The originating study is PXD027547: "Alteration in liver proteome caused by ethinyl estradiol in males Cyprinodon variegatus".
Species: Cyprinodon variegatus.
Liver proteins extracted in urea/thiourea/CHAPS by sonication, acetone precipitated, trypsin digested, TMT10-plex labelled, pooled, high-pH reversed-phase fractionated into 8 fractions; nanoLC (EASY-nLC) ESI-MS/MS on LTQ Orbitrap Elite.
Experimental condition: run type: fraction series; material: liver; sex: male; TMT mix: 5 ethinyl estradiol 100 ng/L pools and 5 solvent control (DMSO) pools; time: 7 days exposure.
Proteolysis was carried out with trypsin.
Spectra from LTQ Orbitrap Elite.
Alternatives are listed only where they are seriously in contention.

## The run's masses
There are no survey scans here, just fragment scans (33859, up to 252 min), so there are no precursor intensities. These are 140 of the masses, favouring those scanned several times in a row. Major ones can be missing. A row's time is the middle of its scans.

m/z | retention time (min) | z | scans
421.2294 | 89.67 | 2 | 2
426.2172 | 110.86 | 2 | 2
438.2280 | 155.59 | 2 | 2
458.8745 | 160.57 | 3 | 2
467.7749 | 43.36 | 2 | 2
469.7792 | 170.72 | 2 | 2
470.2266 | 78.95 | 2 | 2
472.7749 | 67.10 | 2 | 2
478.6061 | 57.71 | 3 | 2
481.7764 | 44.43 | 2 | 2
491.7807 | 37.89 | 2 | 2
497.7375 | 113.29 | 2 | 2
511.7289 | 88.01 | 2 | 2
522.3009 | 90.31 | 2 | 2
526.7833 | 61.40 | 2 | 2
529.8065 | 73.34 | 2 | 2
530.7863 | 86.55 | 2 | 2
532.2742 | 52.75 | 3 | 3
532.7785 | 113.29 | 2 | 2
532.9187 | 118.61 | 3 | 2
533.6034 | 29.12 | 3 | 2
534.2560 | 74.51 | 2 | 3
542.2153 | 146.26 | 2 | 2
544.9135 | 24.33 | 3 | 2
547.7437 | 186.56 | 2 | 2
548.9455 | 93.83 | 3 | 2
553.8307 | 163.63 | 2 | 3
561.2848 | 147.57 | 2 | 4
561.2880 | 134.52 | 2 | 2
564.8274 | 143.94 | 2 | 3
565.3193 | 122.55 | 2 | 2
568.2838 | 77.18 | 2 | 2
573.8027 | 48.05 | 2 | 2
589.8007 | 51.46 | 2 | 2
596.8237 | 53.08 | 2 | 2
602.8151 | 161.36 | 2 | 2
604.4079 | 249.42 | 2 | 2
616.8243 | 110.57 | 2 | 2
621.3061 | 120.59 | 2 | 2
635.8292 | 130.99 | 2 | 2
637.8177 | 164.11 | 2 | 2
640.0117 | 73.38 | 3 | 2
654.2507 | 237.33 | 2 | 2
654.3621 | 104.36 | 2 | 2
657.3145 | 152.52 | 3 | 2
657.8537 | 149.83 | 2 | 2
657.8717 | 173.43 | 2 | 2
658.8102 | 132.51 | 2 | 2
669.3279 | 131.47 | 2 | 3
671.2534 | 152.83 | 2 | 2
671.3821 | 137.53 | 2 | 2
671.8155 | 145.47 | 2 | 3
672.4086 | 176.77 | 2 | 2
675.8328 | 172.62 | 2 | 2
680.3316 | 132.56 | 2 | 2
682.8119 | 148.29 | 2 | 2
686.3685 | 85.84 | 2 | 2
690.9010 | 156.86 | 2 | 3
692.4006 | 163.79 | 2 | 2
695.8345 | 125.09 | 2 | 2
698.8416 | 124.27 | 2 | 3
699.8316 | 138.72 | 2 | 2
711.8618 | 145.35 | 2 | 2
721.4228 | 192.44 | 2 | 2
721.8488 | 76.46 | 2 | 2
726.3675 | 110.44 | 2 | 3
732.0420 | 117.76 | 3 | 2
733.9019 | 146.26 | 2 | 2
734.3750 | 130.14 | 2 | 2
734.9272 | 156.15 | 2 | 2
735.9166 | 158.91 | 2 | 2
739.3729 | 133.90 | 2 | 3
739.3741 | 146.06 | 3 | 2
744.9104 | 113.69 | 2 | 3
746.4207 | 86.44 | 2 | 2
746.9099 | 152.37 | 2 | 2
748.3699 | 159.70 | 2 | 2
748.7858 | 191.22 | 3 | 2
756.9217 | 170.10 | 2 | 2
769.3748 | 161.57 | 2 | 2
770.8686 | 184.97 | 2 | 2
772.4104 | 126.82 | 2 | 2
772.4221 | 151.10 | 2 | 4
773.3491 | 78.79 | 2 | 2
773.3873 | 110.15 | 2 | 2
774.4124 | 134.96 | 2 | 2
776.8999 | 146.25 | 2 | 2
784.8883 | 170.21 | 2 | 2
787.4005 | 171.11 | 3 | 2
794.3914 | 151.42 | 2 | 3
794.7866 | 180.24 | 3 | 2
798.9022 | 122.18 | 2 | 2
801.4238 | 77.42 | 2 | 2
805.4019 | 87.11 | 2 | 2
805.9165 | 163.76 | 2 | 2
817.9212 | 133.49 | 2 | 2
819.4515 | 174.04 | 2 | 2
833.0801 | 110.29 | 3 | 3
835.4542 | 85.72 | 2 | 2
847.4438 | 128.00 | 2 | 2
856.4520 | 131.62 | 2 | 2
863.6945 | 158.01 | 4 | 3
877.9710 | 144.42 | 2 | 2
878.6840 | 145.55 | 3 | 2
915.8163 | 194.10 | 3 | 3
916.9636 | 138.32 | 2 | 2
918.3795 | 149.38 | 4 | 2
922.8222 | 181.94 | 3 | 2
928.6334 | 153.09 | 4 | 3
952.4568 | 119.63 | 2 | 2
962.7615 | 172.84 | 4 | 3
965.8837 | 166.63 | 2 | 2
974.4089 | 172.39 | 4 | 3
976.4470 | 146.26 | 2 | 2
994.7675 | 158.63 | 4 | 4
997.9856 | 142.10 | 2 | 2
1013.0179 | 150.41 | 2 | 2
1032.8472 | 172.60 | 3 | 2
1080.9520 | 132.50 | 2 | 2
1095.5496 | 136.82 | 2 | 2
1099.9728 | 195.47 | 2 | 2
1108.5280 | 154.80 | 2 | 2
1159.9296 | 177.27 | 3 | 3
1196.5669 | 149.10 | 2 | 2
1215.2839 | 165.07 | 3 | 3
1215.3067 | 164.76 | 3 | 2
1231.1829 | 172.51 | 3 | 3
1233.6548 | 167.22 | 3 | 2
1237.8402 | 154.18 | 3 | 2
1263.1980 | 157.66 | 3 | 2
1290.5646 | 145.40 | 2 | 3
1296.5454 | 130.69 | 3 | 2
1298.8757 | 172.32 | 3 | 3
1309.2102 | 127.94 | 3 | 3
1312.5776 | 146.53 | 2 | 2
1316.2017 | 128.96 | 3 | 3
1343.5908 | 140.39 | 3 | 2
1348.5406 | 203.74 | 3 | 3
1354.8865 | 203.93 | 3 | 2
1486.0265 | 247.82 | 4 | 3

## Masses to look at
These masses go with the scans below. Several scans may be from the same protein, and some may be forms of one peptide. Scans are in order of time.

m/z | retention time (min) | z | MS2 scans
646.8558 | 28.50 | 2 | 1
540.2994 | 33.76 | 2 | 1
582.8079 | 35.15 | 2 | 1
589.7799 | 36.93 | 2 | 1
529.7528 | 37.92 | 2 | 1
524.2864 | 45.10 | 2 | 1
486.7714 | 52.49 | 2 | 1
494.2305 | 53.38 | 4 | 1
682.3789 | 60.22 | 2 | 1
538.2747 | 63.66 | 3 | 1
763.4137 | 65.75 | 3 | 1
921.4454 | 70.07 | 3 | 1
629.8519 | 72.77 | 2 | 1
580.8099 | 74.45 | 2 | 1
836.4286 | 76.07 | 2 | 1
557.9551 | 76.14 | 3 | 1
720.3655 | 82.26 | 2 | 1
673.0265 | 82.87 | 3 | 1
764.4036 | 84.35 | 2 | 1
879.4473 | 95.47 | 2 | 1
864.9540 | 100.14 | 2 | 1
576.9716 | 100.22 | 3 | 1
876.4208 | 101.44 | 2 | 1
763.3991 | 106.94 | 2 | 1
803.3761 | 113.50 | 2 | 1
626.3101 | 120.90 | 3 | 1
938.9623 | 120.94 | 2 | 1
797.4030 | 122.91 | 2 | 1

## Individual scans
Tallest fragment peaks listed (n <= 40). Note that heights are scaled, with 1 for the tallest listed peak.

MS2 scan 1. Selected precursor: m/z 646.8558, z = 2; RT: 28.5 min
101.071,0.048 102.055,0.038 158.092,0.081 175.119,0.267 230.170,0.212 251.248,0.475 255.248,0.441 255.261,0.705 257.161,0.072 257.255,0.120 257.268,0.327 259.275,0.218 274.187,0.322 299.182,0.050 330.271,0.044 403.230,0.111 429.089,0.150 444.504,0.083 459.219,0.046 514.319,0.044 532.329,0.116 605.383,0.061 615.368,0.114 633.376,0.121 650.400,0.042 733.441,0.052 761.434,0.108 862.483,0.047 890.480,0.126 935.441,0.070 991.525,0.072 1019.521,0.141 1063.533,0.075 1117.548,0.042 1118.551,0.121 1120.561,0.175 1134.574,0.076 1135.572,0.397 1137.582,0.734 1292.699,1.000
Possible identities: {"[TMT6plex]-KSSTQEEVR": "probable, 85%", "K[TMT6plex]SSTQEEVR": "unlikely, 10%"}
The site of the modification is ambiguous.
Protein: Cofilin 2 (muscle) (A0A3Q2CLJ7)
Labelled peaks (first sequence): 175.119 y1; 274.187 y2; 403.230 y3; 935.441 y8; 532.329 b3; 633.376 b4; 761.434 b5; 890.480 b6; 1019.521 b7; 158.092 y1-NH3; 257.161 y2-NH3; 459.219 y8-H2O²⁺; 514.319 b3-H2O; 615.368 b4-H2O; 330.271 a1; 605.383 a4; 733.441 a5; 862.483 a6; 991.525 a7; 1292.699 parent; 101.071 imm. Q; 102.055 imm. E; 230.170 intact tag

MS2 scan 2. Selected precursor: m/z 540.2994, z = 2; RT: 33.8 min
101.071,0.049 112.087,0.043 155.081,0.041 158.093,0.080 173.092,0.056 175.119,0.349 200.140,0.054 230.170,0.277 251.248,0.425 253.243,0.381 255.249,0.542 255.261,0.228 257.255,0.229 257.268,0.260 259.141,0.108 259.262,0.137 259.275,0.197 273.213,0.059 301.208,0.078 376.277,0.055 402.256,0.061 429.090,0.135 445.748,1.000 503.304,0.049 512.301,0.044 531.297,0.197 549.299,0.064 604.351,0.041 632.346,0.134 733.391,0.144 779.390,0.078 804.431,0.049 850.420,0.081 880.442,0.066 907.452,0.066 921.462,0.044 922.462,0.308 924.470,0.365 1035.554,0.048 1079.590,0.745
Possible identities: {"[TMT6plex]-ATETTATR": "confident, 99%"}
Protein: Clathrin interactor 1a (A0A3Q2CV49)
Labelled peaks: 175.119 y1; 549.299 y5; 779.390 y7; 301.208 b1; 402.256 b2; 531.297 b3; 632.346 b4; 733.391 b5; 804.431 b6; 158.093 y1-NH3; 259.141 y2-NH3; 273.213 a1; 503.304 a3; 604.351 a4; 1079.590 parent; 112.087 imm. R-NH3; 230.170 intact tag

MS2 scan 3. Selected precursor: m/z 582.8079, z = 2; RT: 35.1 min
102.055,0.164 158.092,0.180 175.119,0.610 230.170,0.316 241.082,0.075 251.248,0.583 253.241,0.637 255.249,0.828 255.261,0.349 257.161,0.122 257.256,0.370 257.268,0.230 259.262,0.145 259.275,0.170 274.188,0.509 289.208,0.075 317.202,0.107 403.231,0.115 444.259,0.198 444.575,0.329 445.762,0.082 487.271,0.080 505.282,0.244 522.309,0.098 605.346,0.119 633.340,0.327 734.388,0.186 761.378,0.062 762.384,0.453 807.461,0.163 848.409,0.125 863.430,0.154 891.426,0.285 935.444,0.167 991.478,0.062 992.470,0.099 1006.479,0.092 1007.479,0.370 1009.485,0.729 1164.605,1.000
Against scan 1, this peptide measures about 128.10 Da lighter. Shared peaks include scan 1's y1, y2 and y3. Moved by the same mass: that scan's b4 to 505.282 (b3 here), b5 to 633.340 (b4 here), b6 to 762.384 (b5 here), b7 to 891.426 (b6 here).
Possible identities: {"[TMT6plex]-SSTQEEVR": "confident, 99%"}
Protein: Cofilin 2 (muscle) (A0A3Q2CLJ7)
Labelled peaks: 175.119 y1; 274.188 y2; 403.231 y3; 761.378 y6; 848.409 y7; 317.202 b1; 505.282 b3; 633.340 b4; 762.384 b5; 891.426 b6; 158.092 y1-NH3; 257.161 y2-NH3; 487.271 b3-H2O; 289.208 a1; 605.346 a4; 734.388 a5; 863.430 a6; 1164.605 parent; 102.055 imm. E; 230.170 intact tag

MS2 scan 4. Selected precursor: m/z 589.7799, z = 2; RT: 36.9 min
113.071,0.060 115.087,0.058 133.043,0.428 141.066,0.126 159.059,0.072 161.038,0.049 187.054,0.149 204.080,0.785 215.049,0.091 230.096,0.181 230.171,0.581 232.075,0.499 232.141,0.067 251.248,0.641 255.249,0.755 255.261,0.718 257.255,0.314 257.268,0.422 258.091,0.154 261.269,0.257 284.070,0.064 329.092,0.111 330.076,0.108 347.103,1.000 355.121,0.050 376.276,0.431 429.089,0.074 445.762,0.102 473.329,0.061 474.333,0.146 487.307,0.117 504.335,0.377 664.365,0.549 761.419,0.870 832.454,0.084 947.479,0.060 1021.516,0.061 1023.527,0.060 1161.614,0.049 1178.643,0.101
Possible identities: {"C[Carbamidomethyl]ADAPC[Carbamidomethyl]QK[TMT6plex]": "confident, 99%"}
Protein: Dihydropyrimidine dehydrogenase [NADP(+)] (A0A3Q2ED11)
Labelled peaks: 376.276 y1; 504.335 y2; 664.365 y3; 761.419 y4; 832.454 y5; 947.479 y6; 232.075 b2; 347.103 b3; 487.307 y2-NH3; 329.092 b3-H2O; 133.043 a1; 204.080 a2; 230.096 PC[Carbamidomethyl]-CO internal; 258.091 PC[Carbamidomethyl] internal; 230.171 intact tag

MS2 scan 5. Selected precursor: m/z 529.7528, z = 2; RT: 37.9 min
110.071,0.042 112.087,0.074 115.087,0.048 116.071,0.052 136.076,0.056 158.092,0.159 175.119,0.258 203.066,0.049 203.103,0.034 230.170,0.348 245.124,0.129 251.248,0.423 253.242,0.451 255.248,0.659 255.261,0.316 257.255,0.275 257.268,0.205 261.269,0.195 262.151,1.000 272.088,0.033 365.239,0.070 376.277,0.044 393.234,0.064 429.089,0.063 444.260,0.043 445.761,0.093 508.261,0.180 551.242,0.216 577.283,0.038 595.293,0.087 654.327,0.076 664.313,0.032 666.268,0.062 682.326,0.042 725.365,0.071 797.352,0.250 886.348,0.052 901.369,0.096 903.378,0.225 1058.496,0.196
Possible identities: {"[TMT6plex]-YDSSDSR": "confident, 99%"}
Protein: Clathrin interactor 1a (A0A3Q2CV49)
Labelled peaks: 175.119 y1; 262.151 y2; 551.242 y5; 666.268 y6; 393.234 b1; 508.261 b2; 595.293 b3; 682.326 b4; 797.352 b5; 158.092 y1-NH3; 245.124 y2-NH3; 577.283 b3-H2O; 664.313 b4-H2O; 365.239 a1; 654.327 a4; 1058.496 parent; 112.087 imm. R-NH3; 136.076 imm. Y; 230.170 intact tag

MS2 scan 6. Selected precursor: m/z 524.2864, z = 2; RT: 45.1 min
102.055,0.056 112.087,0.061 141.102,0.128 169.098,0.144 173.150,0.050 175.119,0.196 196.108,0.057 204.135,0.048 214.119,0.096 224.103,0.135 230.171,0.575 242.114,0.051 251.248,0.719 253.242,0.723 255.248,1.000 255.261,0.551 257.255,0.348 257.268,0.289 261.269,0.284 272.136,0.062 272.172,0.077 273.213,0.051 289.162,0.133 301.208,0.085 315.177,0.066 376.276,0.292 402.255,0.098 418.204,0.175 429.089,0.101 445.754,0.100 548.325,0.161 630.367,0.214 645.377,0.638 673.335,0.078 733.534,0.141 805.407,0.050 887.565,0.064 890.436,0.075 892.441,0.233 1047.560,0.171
Possible identities: {"[TMT6plex]-ATIDENR": "likely, 75%"}
Protein: Cadherin-1 (A0A3Q2CGG9), if the peptide is right
Labelled peaks: 175.119 y1; 289.162 y2; 418.204 y3; 301.208 b1; 402.255 b2; 630.367 b4; 272.136 y2-NH3; 273.213 a1; 1047.560 parent; 102.055 imm. E; 112.087 imm. R-NH3; 230.171 intact tag

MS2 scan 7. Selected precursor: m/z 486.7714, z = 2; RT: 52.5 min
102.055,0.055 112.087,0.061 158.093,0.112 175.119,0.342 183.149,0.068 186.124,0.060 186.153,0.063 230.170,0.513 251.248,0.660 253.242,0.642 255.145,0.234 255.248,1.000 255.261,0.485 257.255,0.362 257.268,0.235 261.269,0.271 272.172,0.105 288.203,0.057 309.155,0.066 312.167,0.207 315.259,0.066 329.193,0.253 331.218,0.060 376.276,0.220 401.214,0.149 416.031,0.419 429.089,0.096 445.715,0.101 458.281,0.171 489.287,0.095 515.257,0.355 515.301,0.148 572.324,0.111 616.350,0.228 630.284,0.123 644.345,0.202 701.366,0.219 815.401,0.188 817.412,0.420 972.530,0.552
Possible identities: {"[TMT6plex]-IDGEGPR": "probable, 95%"}
Protein: Protein-glutamine gamma-glutamyltransferase K (A0A3Q2DTV0)
Labelled peaks: 175.119 y1; 272.172 y2; 329.193 y3; 515.257 y5; 630.284 y6; 458.281 b2; 515.301 b3; 644.345 b4; 701.366 b5; 158.093 y1-NH3; 255.145 y2-NH3; 312.167 y3-NH3; 315.259 a1; 616.350 a4; 972.530 parent; 102.055 imm. E; 112.087 imm. R-NH3; 230.170 intact tag

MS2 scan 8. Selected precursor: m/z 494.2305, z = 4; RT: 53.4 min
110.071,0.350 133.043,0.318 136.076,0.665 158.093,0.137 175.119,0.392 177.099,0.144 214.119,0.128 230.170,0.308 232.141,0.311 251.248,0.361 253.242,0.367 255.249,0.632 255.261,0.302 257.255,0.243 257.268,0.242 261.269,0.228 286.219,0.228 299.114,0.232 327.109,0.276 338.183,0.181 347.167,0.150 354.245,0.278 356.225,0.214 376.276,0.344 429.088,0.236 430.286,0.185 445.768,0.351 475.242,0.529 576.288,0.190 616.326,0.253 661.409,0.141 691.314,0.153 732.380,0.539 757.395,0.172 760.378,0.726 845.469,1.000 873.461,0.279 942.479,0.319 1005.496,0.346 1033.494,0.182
Possible identities: {"[TMT6plex]-RDDGSIC[Carbamidomethyl]YSDTHYR": "confident, 99%"}
Protein: alcohol dehydrogenase (NADP(+)) (A0A3Q2FT72)
Labelled peaks: 175.119 y1; 338.183 y2; 475.242 y3; 576.288 y4; 691.314 y5; 616.326 b3; 760.378 b5; 873.461 b6; 1033.494 b7; 158.093 y1-NH3; 732.380 a5; 845.469 a6; 1005.496 a7; 110.071 imm. H; 133.043 imm. C(cam); 136.076 imm. Y; 230.170 intact tag

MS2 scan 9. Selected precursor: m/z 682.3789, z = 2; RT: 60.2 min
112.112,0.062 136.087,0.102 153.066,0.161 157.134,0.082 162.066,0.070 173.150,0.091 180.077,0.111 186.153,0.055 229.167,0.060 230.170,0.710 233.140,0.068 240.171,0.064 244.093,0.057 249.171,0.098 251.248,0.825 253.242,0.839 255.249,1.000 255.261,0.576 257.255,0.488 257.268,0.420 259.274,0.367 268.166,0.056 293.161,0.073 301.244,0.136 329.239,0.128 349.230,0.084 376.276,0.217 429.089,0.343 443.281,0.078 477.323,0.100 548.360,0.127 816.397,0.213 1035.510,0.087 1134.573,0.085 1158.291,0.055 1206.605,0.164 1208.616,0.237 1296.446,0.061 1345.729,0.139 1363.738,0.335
Possible identities: {"[TMT6plex]-VNEEDATK[TMT6plex]": "likely, 80%"}
Protein: Protein FRG1 (A0A3Q2CRL7), if the peptide is right
Labelled peaks: 376.276 y1; 477.323 y2; 548.360 y3; 1035.510 y7; 329.239 b1; 443.281 b2; 816.397 b5; 301.244 a1; 1363.738 parent; 230.170 intact tag

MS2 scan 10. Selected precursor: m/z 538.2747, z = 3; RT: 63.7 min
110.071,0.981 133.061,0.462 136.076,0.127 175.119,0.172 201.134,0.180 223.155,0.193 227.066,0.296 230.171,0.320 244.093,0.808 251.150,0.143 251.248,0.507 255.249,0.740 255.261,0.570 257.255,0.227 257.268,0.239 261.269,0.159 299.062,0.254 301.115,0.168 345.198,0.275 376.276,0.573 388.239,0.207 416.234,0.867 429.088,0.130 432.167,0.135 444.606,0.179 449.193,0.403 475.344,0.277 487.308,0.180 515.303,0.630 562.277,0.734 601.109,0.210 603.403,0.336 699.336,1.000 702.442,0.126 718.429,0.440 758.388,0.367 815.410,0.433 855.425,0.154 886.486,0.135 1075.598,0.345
Possible identities: {"[TMT6plex]-DAVQDGVHLNC[Carbamidomethyl]R": "confident, 99%"}
Protein: Bifunctional UDP-N-acetylglucosamine 2-epimerase/N-acetylmannosamine kinase (A0A3Q2GPI8)
Labelled peaks: 175.119 y1; 449.193 y3; 562.277 y4; 699.336 y5; 855.425 y7; 345.198 b1; 416.234 b2; 515.303 b3; 758.388 b5; 815.410 b6; 432.167 y3-NH3; 388.239 a2; 487.308 a3; 223.155 HL-CO internal; 244.093 QD internal; 251.150 HL internal; 301.115 QDG internal; 110.071 imm. H; 230.171 intact tag

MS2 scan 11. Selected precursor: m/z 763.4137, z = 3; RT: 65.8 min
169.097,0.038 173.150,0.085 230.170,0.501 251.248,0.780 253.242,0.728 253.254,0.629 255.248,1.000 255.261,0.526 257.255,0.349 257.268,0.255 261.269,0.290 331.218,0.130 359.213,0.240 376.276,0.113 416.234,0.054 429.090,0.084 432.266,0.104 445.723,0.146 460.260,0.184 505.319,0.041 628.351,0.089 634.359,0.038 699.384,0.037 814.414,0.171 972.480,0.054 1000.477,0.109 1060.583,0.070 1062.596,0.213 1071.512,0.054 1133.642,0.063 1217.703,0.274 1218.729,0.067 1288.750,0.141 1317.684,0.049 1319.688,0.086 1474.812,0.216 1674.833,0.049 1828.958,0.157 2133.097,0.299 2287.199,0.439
Possible identities: {"[TMT6plex]-ETPAADGEAPK[TMT6plex]EEEK[TMT6plex]": "confident, 99%"}
Protein: Brain abundant, membrane attached signal protein 1 (A0A3Q2E2R3)
Labelled peaks: 376.276 y1; 505.319 y2; 634.359 y3; 1217.703 y6; 1288.750 y7; 1474.812 y9; 1828.958 y13; 359.213 b1; 460.260 b2; 628.351 b4; 699.384 b5; 814.414 b6; 1000.477 b8; 1071.512 b9; 331.218 a1; 432.266 a2; 972.480 a8; 230.170 intact tag

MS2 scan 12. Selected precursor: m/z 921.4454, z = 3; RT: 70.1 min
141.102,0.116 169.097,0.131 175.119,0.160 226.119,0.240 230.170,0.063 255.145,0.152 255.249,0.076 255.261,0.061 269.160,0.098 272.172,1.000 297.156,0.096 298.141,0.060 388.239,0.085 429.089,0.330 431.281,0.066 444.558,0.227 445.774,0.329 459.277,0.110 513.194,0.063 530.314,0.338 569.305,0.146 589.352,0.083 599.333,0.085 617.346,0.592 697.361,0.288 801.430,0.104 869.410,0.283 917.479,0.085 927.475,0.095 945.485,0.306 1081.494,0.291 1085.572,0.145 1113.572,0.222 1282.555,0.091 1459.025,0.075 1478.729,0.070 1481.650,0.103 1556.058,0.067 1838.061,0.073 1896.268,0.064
Possible identities: {"[TMT6plex]-ASAASPSSGPAPAGAASNPDGDQPAEPR": "confident, 99%"}
Protein: COP9 constitutive photomorphogenic homolog subunit 7A (A0A3Q2DJ05)
Labelled peaks: 175.119 y1; 272.172 y2; 569.305 y5; 697.361 y6; 869.410 y8; 1081.494 y10; 1282.555 y12; 1481.650 y15; 388.239 b2; 459.277 b3; 530.314 b4; 617.346 b5; 801.430 b7; 945.485 b9; 1113.572 b11; 255.145 y2-NH3; 599.333 b5-H2O; 927.475 b9-H2O; 431.281 a3; 589.352 a5; 1085.572 a11; 141.102 PA-CO internal; 169.097 PA internal; 226.119 QP internal; 297.156 QPA internal; 298.141 PAE internal; 513.194 PDGDQ internal; 230.170 intact tag

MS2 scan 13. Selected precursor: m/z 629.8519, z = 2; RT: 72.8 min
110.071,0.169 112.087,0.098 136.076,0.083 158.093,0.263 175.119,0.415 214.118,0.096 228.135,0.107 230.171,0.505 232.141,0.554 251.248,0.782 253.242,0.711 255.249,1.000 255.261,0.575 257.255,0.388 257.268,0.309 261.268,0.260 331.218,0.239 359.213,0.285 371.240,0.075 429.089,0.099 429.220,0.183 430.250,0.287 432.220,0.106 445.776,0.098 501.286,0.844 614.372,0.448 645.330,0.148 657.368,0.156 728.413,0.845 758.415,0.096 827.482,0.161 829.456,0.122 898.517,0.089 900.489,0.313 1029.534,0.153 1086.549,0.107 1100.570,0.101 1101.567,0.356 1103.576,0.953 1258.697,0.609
Possible identities: {"[TMT6plex]-EAAINVAEGR": "confident, 99%"}
Protein: Stomatin-like protein 2, mitochondrial (A0A3Q2EI02)
Labelled peaks: 175.119 y1; 232.141 y2; 432.220 y4; 645.330 y6; 758.415 y7; 829.456 y8; 900.489 y9; 359.213 b1; 430.250 b2; 501.286 b3; 614.372 b4; 728.413 b5; 827.482 b6; 898.517 b7; 158.093 y1-NH3; 331.218 a1; 1258.697 parent; 112.087 imm. R-NH3; 230.171 intact tag

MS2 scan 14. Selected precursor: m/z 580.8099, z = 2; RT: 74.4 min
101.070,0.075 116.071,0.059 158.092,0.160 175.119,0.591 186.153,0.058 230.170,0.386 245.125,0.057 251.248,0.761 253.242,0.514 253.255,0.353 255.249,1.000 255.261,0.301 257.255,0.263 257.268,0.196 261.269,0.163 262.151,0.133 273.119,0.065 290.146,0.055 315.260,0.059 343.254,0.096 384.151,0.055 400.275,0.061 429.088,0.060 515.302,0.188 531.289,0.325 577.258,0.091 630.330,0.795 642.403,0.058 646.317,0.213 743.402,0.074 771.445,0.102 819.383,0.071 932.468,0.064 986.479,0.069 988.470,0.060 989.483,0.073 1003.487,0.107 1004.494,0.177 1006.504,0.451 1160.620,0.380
Possible identities: {"[TMT6plex]-GLDDIQDR": "confident, 99%"}
Protein: Cofilin 2 (muscle) (A0A3Q2CLJ7)
Labelled peaks: 175.119 y1; 290.146 y2; 531.289 y4; 646.317 y5; 400.275 b2; 515.302 b3; 630.330 b4; 158.092 y1-NH3; 273.119 y2-NH3; 101.070 imm. Q; 230.170 intact tag

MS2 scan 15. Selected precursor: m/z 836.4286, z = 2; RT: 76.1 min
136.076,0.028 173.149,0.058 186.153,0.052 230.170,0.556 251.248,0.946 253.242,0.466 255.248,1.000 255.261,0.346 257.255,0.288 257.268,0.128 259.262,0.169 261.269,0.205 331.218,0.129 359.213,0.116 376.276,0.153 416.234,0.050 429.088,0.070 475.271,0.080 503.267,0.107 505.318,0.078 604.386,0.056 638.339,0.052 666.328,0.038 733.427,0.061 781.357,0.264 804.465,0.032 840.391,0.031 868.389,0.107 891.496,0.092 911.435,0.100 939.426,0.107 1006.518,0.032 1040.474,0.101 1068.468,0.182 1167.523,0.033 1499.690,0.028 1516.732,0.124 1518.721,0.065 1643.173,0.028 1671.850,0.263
Possible identities: {"[TMT6plex]-EGSYDSAEVEK[TMT6plex]": "confident, 99%"}
Protein: Protein S100 (A0A3Q2EE09)
Labelled peaks: 376.276 y1; 505.318 y2; 604.386 y3; 733.427 y4; 804.465 y5; 891.496 y6; 1006.518 y7; 359.213 b1; 416.234 b2; 503.267 b3; 666.328 b4; 781.357 b5; 868.389 b6; 939.426 b7; 1068.468 b8; 331.218 a1; 475.271 a3; 638.339 a4; 840.391 a6; 911.435 a7; 1040.474 a8; 1671.850 parent; 136.076 imm. Y; 230.170 intact tag

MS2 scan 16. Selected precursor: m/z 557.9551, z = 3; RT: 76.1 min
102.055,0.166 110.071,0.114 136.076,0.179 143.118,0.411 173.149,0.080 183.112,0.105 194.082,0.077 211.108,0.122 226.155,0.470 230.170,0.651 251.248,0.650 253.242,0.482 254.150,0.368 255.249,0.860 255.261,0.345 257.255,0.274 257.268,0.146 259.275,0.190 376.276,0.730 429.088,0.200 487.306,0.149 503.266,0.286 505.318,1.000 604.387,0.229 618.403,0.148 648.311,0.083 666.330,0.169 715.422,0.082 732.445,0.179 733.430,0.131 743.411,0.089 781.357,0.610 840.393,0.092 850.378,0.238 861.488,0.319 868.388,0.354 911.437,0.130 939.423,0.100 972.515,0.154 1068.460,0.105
Same neutral mass as scan 15, at another charge and at about the same time. The peaks in common include scan 15's b5, b6, b7, b8, y1, y2, y3 and y4.
Possible identities: {"[TMT6plex]-EGSYDSAEVEK[TMT6plex]": "confident, 99%"}
Protein: Protein S100 (A0A3Q2EE09)
Labelled peaks: 376.276 y1; 505.318 y2; 604.387 y3; 733.430 y4; 503.266 b3; 666.330 b4; 781.357 b5; 868.388 b6; 939.423 b7; 1068.460 b8; 487.306 y2-H2O; 715.422 y4-H2O; 850.378 b6-H2O; 840.393 a6; 911.437 a7; 102.055 imm. E; 136.076 imm. Y; 230.170 intact tag

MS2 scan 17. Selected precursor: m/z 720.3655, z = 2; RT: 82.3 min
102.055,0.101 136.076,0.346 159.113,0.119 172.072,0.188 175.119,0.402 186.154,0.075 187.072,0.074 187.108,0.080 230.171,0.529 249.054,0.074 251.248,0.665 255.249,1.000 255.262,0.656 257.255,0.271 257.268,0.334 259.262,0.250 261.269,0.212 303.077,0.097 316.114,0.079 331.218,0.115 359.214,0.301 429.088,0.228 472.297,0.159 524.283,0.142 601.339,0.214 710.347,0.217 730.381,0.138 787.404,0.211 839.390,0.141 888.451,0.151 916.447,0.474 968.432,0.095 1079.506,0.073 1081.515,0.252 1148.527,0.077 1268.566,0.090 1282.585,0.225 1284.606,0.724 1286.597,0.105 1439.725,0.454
Possible identities: {"[TMT6plex]-ELEEGEYSVR": "confident, 99%"}
Protein: Cadherin-1 (A0A3Q2CGG9)
Labelled peaks: 175.119 y1; 524.283 y4; 710.347 y6; 839.390 y7; 968.432 y8; 1081.515 y9; 359.214 b1; 472.297 b2; 601.339 b3; 730.381 b4; 787.404 b5; 916.447 b6; 1079.506 b7; 1148.527 b8-H2O; 331.218 a1; 888.451 a6; 1439.725 parent; 316.114 EEG internal; 102.055 imm. E; 136.076 imm. Y; 230.171 intact tag

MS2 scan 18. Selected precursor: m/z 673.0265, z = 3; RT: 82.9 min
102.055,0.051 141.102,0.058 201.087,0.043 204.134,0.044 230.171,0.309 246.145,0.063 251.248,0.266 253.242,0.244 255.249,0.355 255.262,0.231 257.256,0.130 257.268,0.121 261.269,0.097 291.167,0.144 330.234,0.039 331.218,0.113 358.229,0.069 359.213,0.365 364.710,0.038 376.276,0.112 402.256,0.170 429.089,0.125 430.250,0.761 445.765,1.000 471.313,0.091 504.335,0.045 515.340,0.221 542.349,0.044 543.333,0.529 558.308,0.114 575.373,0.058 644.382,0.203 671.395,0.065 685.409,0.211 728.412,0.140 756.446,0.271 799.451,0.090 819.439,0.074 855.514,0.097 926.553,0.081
Possible identities: {"[TMT6plex]-AEQLGAEGNVDEAQK[TMT6plex]": "confident, 98%"}
Protein: LUC7-like (S. cerevisiae) (A0A3Q2G7E3)
Labelled peaks: 376.276 y1; 504.335 y2; 575.373 y3; 819.439 y5; 430.250 b2; 558.308 b3; 671.395 b4; 728.412 b5; 799.451 b6; 402.256 a2; 102.055 imm. E; 230.171 intact tag

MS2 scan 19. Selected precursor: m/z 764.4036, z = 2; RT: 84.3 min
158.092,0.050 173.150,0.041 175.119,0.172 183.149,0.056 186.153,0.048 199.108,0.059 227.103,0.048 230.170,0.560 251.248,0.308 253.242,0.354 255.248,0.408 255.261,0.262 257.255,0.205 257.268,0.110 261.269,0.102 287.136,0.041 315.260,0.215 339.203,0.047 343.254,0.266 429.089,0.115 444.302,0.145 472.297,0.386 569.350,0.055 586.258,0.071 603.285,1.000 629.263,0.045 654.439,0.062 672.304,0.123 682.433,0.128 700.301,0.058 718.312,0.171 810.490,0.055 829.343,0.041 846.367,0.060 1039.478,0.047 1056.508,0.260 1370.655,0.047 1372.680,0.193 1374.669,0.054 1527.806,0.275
Possible identities: {"[TMT6plex]-LEPLQN[Deamidated]GGGQER": "confident, 99%"}
Protein: Cysteine desulfurase (A0A3Q2CA31)
Labelled peaks: 175.119 y1; 603.285 y6; 718.312 y7; 846.367 y8; 1056.508 y10; 343.254 b1; 472.297 b2; 569.350 b3; 682.433 b4; 810.490 b5; 158.092 y1-NH3; 287.136 y2-NH3; 586.258 y6-NH3; 700.301 y7-H2O; 829.343 y8-NH3; 1039.478 y10-NH3; 315.260 a1; 444.302 a2; 654.439 a4; 1527.806 parent; 199.108 EP-CO internal; 227.103 EP internal; 339.203 PLQ internal; 230.170 intact tag

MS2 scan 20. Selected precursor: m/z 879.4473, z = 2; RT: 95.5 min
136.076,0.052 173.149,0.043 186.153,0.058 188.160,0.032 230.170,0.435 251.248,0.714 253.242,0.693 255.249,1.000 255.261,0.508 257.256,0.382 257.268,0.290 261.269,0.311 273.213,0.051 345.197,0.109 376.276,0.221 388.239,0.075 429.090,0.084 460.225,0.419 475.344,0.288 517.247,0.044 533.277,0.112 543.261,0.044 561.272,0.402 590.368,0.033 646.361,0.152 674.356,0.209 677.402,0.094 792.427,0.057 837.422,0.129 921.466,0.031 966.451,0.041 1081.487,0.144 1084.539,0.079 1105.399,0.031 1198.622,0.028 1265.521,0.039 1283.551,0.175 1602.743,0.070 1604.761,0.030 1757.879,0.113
Possible identities: {"[TMT6plex]-DDTIYEDSDVK[TMT6plex]": "confident, 99%"}
Protein: Cytochrome b-c1 complex subunit 7 (A0A3Q2DEC6)
Labelled peaks: 376.276 y1; 475.344 y2; 590.368 y3; 677.402 y4; 792.427 y5; 921.466 y6; 1084.539 y7; 345.197 b1; 460.225 b2; 561.272 b3; 674.356 b4; 837.422 b5; 1081.487 b7; 1283.551 b9; 543.261 b3-H2O; 533.277 a3; 646.361 a4; 1757.879 parent; 136.076 imm. Y; 230.170 intact tag

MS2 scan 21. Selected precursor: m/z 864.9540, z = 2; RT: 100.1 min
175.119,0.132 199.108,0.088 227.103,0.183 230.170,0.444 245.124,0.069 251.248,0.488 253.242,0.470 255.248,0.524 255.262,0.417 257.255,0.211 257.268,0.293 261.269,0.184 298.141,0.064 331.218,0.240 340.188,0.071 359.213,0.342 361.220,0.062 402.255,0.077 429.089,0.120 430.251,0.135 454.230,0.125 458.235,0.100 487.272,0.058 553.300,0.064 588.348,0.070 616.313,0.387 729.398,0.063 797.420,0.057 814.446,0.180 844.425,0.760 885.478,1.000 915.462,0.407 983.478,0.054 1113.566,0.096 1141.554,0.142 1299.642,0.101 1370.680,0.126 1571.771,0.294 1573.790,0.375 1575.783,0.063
Possible identities: {"[TMT6plex]-EAGEIDAPEINVSR": "confident, 99%"}
Protein: Dihydropyrimidine dehydrogenase [NADP(+)] (A0A3Q2ED11)
Labelled peaks: 175.119 y1; 361.220 y3; 588.348 y5; 814.446 y7; 885.478 y8; 1370.680 y13; 359.213 b1; 430.251 b2; 487.272 b3; 616.313 b4; 729.398 b5; 844.425 b6; 915.462 b7; 1141.554 b9; 245.124 y2-NH3; 458.235 y4-NH3; 797.420 y7-NH3; 983.478 y9-NH3; 331.218 a1; 402.255 a2; 1113.566 a9; 199.108 PE-CO internal; 227.103 PE internal; 298.141 APE internal; 340.188 PEI internal; 454.230 PEIN internal; 553.300 PEINV internal; 230.170 intact tag

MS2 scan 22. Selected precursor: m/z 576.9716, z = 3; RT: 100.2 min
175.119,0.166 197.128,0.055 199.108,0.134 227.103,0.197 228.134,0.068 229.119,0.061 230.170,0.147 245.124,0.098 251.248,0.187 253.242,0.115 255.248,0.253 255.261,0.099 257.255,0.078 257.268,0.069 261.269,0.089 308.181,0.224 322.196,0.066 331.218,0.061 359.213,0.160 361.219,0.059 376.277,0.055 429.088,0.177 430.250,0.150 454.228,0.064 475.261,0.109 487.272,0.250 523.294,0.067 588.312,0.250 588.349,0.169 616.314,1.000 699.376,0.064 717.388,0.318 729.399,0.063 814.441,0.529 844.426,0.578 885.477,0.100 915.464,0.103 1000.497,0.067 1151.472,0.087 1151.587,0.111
The same neutral mass as scan 21, at another charge and at about the same time. Shared peaks include scan 21's b5, b6, b7, y1, y3, y5, y7 and y8.
Possible identities: {"[TMT6plex]-EAGEIDAPEINVSR": "confident, 99%"}
Protein: Dihydropyrimidine dehydrogenase [NADP(+)] (A0A3Q2ED11)
Labelled peaks: 175.119 y1; 361.219 y3; 475.261 y4; 588.349 y5; 717.388 y6; 814.441 y7; 885.477 y8; 1000.497 y9; 359.213 b1; 430.250 b2; 487.272 b3; 616.314 b4; 729.399 b5; 844.426 b6; 915.464 b7; 245.124 y2-NH3; 699.376 y6-H2O; 331.218 a1; 199.108 PE-CO internal; 227.103 PE internal; 228.134 IN internal; 229.119 ID internal; 454.228 PEIN internal; 230.170 intact tag

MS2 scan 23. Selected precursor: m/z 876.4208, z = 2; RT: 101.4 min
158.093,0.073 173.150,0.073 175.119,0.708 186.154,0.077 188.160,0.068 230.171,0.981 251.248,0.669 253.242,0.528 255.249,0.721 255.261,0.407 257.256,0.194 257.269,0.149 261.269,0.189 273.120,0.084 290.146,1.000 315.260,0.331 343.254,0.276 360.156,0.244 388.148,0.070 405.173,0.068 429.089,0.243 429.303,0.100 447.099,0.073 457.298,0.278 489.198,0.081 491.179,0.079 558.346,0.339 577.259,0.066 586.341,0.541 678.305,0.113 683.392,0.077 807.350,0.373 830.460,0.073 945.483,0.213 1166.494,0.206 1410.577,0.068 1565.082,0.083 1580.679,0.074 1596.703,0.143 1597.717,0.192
Possible identities: {"[TMT6plex]-LNEPFDETTADDR": "confident, 99%"}
Protein: Cellular retinoic acid-binding protein 1 (A0A3Q2CAK9)
Labelled peaks: 175.119 y1; 290.146 y2; 405.173 y3; 577.259 y5; 678.305 y6; 807.350 y7; 1166.494 y10; 343.254 b1; 457.298 b2; 586.341 b3; 683.392 b4; 830.460 b5; 945.483 b6; 158.093 y1-NH3; 273.120 y2-NH3; 388.148 y3-NH3; 315.260 a1; 429.303 a2; 558.346 a3; 360.156 PFD internal; 489.198 EPFD internal; 230.171 intact tag

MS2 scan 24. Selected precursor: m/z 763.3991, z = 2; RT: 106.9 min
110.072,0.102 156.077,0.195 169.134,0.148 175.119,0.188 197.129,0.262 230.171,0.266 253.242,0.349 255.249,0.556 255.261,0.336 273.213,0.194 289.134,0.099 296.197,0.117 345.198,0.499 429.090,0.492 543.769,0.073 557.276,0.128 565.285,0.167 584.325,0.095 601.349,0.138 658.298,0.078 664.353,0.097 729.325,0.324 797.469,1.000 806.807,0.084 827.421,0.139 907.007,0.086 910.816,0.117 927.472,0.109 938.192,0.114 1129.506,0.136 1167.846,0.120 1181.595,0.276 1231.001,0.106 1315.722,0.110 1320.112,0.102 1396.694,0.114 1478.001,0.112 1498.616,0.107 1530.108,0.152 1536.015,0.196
Possible identities: {"[TMT6plex]-DPDGDPVPVVMR": "probable, 85%"}
Protein: Rho GTPase-activating protein 1-like (A0A3Q2CZL5)
Labelled peaks: 175.119 y1; 601.349 y5; 797.469 y7; 1181.595 y11; 345.198 b1; 557.276 b3; 729.325 b5; 289.134 y2-NH3; 584.325 y5-NH3; 296.197 VPV internal; 230.171 intact tag

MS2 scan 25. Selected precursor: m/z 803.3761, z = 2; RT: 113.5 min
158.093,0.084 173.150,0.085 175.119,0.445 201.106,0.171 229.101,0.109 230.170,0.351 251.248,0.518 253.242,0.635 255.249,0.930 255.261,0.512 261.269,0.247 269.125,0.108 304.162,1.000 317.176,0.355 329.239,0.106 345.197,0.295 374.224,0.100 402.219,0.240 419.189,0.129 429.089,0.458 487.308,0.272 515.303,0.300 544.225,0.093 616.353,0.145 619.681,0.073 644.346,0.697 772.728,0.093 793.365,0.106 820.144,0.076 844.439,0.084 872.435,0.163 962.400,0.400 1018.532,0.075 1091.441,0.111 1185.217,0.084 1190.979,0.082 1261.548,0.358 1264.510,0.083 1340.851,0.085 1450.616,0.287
Possible identities: {"[TMT6plex]-DGIEPMWEDER": "confident, 99%"}
Protein: Eukaryotic translation initiation factor 4eb (A0A3Q2EAZ9)
Labelled peaks: 175.119 y1; 304.162 y2; 419.189 y3; 962.400 y7; 1091.441 y8; 1261.548 y10; 345.197 b1; 402.219 b2; 515.303 b3; 644.346 b4; 872.435 b6; 158.093 y1-NH3; 374.224 a2; 487.308 a3; 616.353 a4; 844.439 a6; 201.106 PM-CO internal; 229.101 PM internal; 544.225 EPMW internal; 230.170 intact tag

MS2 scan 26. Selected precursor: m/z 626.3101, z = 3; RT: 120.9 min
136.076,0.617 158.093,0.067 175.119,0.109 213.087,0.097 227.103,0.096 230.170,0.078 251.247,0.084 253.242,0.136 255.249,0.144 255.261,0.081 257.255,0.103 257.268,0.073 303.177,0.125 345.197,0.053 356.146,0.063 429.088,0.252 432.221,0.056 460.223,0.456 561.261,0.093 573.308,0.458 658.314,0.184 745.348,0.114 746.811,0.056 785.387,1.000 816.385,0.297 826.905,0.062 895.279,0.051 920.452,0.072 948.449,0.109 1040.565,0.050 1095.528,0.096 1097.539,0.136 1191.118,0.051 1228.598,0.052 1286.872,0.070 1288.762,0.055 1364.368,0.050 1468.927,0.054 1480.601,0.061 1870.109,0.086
Possible identities: {"[TMT6plex]-DDLPDYLASPEEQR": "confident, 99%"}
Protein: Stomatin-like protein 2, mitochondrial (A0A3Q2EI02)
Labelled peaks: 175.119 y1; 303.177 y2; 432.221 y3; 561.261 y4; 658.314 y5; 745.348 y6; 816.385 y7; 345.197 b1; 460.223 b2; 573.308 b3; 785.387 b5; 948.449 b6; 158.093 y1-NH3; 920.452 a6; 213.087 PD internal; 227.103 PE internal; 356.146 PEE internal; 136.076 imm. Y; 230.170 intact tag

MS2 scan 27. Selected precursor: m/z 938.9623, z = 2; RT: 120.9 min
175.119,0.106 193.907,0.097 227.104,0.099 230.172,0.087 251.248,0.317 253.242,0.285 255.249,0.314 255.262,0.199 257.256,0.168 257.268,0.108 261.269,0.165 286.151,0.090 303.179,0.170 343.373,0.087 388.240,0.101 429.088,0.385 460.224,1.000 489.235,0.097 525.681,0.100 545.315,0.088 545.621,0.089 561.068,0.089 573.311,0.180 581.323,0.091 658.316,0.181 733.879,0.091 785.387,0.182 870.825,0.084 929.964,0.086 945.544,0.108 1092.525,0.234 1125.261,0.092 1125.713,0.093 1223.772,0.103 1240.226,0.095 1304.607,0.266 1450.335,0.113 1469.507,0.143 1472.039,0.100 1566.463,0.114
The same neutral mass as scan 26, in a different charge state and at about the same time. Shared peaks include that scan's b2, b3, b5, y1, y2 and y5.
Possible identities: {"[TMT6plex]-DDLPDYLASPEEQR": "probable, 90%"}
Protein: Stomatin-like protein 2, mitochondrial (A0A3Q2EI02)
Labelled peaks: 175.119 y1; 303.179 y2; 658.316 y5; 1092.525 y9; 1304.607 y11; 460.224 b2; 573.311 b3; 785.387 b5; 286.151 y2-NH3; 545.315 a3; 929.964 parent-H2O²⁺; 489.235 LPDY internal; 230.172 intact tag

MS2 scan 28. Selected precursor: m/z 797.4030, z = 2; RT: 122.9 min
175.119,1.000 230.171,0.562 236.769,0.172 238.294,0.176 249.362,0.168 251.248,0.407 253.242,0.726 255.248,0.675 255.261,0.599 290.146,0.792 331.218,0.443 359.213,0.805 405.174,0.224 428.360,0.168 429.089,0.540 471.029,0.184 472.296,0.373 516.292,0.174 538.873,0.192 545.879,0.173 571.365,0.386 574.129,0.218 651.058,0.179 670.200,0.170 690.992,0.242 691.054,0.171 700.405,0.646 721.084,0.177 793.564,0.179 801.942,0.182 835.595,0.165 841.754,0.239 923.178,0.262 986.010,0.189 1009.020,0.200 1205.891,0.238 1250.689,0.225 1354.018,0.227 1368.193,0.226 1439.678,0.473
Possible identities: {"[TMT6plex]-ELVEFVQDDDR": "probable, 90%"}
Protein: Clathrin interactor 1a (A0A3Q2CV49)
Labelled peaks: 175.119 y1; 290.146 y2; 405.174 y3; 359.213 b1; 472.296 b2; 571.365 b3; 700.405 b4; 331.218 a1; 230.171 intact tag

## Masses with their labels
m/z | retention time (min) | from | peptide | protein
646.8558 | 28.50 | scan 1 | [TMT6plex]-KSSTQEEVR (site uncertain) | Cofilin 2 (muscle) (A0A3Q2CLJ7)
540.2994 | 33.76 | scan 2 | [TMT6plex]-ATETTATR | Clathrin interactor 1a (A0A3Q2CV49)
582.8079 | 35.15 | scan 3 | [TMT6plex]-SSTQEEVR | Cofilin 2 (muscle) (A0A3Q2CLJ7)
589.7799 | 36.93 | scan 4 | C[Carbamidomethyl]ADAPC[Carbamidomethyl]QK[TMT6plex] | Dihydropyrimidine dehydrogenase [NADP(+)] (A0A3Q2ED11)
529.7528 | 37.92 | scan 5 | [TMT6plex]-YDSSDSR | Clathrin interactor 1a (A0A3Q2CV49)
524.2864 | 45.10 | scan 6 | [TMT6plex]-ATIDENR (uncertain) | Cadherin-1 (A0A3Q2CGG9), if the peptide is right
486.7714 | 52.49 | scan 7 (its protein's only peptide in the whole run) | [TMT6plex]-IDGEGPR | Protein-glutamine gamma-glutamyltransferase K (A0A3Q2DTV0) (rests on one peptide)
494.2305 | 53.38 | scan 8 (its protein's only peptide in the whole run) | [TMT6plex]-RDDGSIC[Carbamidomethyl]YSDTHYR | alcohol dehydrogenase (NADP(+)) (A0A3Q2FT72) (rests on one peptide)
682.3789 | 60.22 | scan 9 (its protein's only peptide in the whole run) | [TMT6plex]-VNEEDATK[TMT6plex] (uncertain) | Protein FRG1 (A0A3Q2CRL7), if the peptide is right (rests on one peptide)
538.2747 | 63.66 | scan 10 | [TMT6plex]-DAVQDGVHLNC[Carbamidomethyl]R | Bifunctional UDP-N-acetylglucosamine 2-epimerase/N-acetylmannosamine kinase (A0A3Q2GPI8)
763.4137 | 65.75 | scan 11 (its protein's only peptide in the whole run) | [TMT6plex]-ETPAADGEAPK[TMT6plex]EEEK[TMT6plex] | Brain abundant, membrane attached signal protein 1 (A0A3Q2E2R3) (rests on one peptide)
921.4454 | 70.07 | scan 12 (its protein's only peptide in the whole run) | [TMT6plex]-ASAASPSSGPAPAGAASNPDGDQPAEPR | COP9 constitutive photomorphogenic homolog subunit 7A (A0A3Q2DJ05) (rests on one peptide)
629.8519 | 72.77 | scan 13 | [TMT6plex]-EAAINVAEGR | Stomatin-like protein 2, mitochondrial (A0A3Q2EI02)
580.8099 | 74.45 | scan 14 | [TMT6plex]-GLDDIQDR | Cofilin 2 (muscle) (A0A3Q2CLJ7)
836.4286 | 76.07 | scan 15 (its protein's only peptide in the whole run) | [TMT6plex]-EGSYDSAEVEK[TMT6plex] | Protein S100 (A0A3Q2EE09) (rests on one peptide)
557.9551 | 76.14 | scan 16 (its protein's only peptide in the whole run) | [TMT6plex]-EGSYDSAEVEK[TMT6plex] | Protein S100 (A0A3Q2EE09) (rests on one peptide)
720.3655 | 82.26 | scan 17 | [TMT6plex]-ELEEGEYSVR | Cadherin-1 (A0A3Q2CGG9)
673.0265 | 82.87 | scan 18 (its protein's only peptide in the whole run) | [TMT6plex]-AEQLGAEGNVDEAQK[TMT6plex] | LUC7-like (S. cerevisiae) (A0A3Q2G7E3) (rests on one peptide)
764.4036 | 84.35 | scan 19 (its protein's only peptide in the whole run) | [TMT6plex]-LEPLQN[Deamidated]GGGQER | Cysteine desulfurase (A0A3Q2CA31) (rests on one peptide)
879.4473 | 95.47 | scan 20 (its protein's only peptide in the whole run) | [TMT6plex]-DDTIYEDSDVK[TMT6plex] | Cytochrome b-c1 complex subunit 7 (A0A3Q2DEC6) (rests on one peptide)
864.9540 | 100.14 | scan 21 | [TMT6plex]-EAGEIDAPEINVSR | Dihydropyrimidine dehydrogenase [NADP(+)] (A0A3Q2ED11)
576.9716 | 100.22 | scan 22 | [TMT6plex]-EAGEIDAPEINVSR | Dihydropyrimidine dehydrogenase [NADP(+)] (A0A3Q2ED11)
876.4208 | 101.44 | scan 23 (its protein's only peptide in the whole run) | [TMT6plex]-LNEPFDETTADDR | Cellular retinoic acid-binding protein 1 (A0A3Q2CAK9) (rests on one peptide)
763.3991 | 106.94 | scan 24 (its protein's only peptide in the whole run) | [TMT6plex]-DPDGDPVPVVMR | Rho GTPase-activating protein 1-like (A0A3Q2CZL5) (rests on one peptide)
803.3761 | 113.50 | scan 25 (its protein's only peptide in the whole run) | [TMT6plex]-DGIEPMWEDER | Eukaryotic translation initiation factor 4eb (A0A3Q2EAZ9) (rests on one peptide)
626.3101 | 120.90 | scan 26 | [TMT6plex]-DDLPDYLASPEEQR | Stomatin-like protein 2, mitochondrial (A0A3Q2EI02)
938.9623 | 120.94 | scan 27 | [TMT6plex]-DDLPDYLASPEEQR | Stomatin-like protein 2, mitochondrial (A0A3Q2EI02)
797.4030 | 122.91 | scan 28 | [TMT6plex]-ELVEFVQDDDR | Clathrin interactor 1a (A0A3Q2CV49)

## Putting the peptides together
- Scans 1, 3 and 14: 3 peptides of Cofilin 2 (muscle) (A0A3Q2CLJ7). These scans cover residues 22-30 and 139-146 of its 166 residues.
- Scans 2, 5 and 28: 3 peptides of Clathrin interactor 1a (A0A3Q2CV49). These scans cover residues 134-144, 177-183 and 270-277 of its 615 residues.
- Scans 4, 21 and 22: 2 peptides of Dihydropyrimidine dehydrogenase [NADP(+)] (A0A3Q2ED11). These scans cover residues 82-89 and 898-911 of its 1022 residues.
- Scans 13, 26 and 27: 2 peptides of Stomatin-like protein 2, mitochondrial (A0A3Q2EI02). These scans cover residues 216-225 and 341-354 of its 356 residues.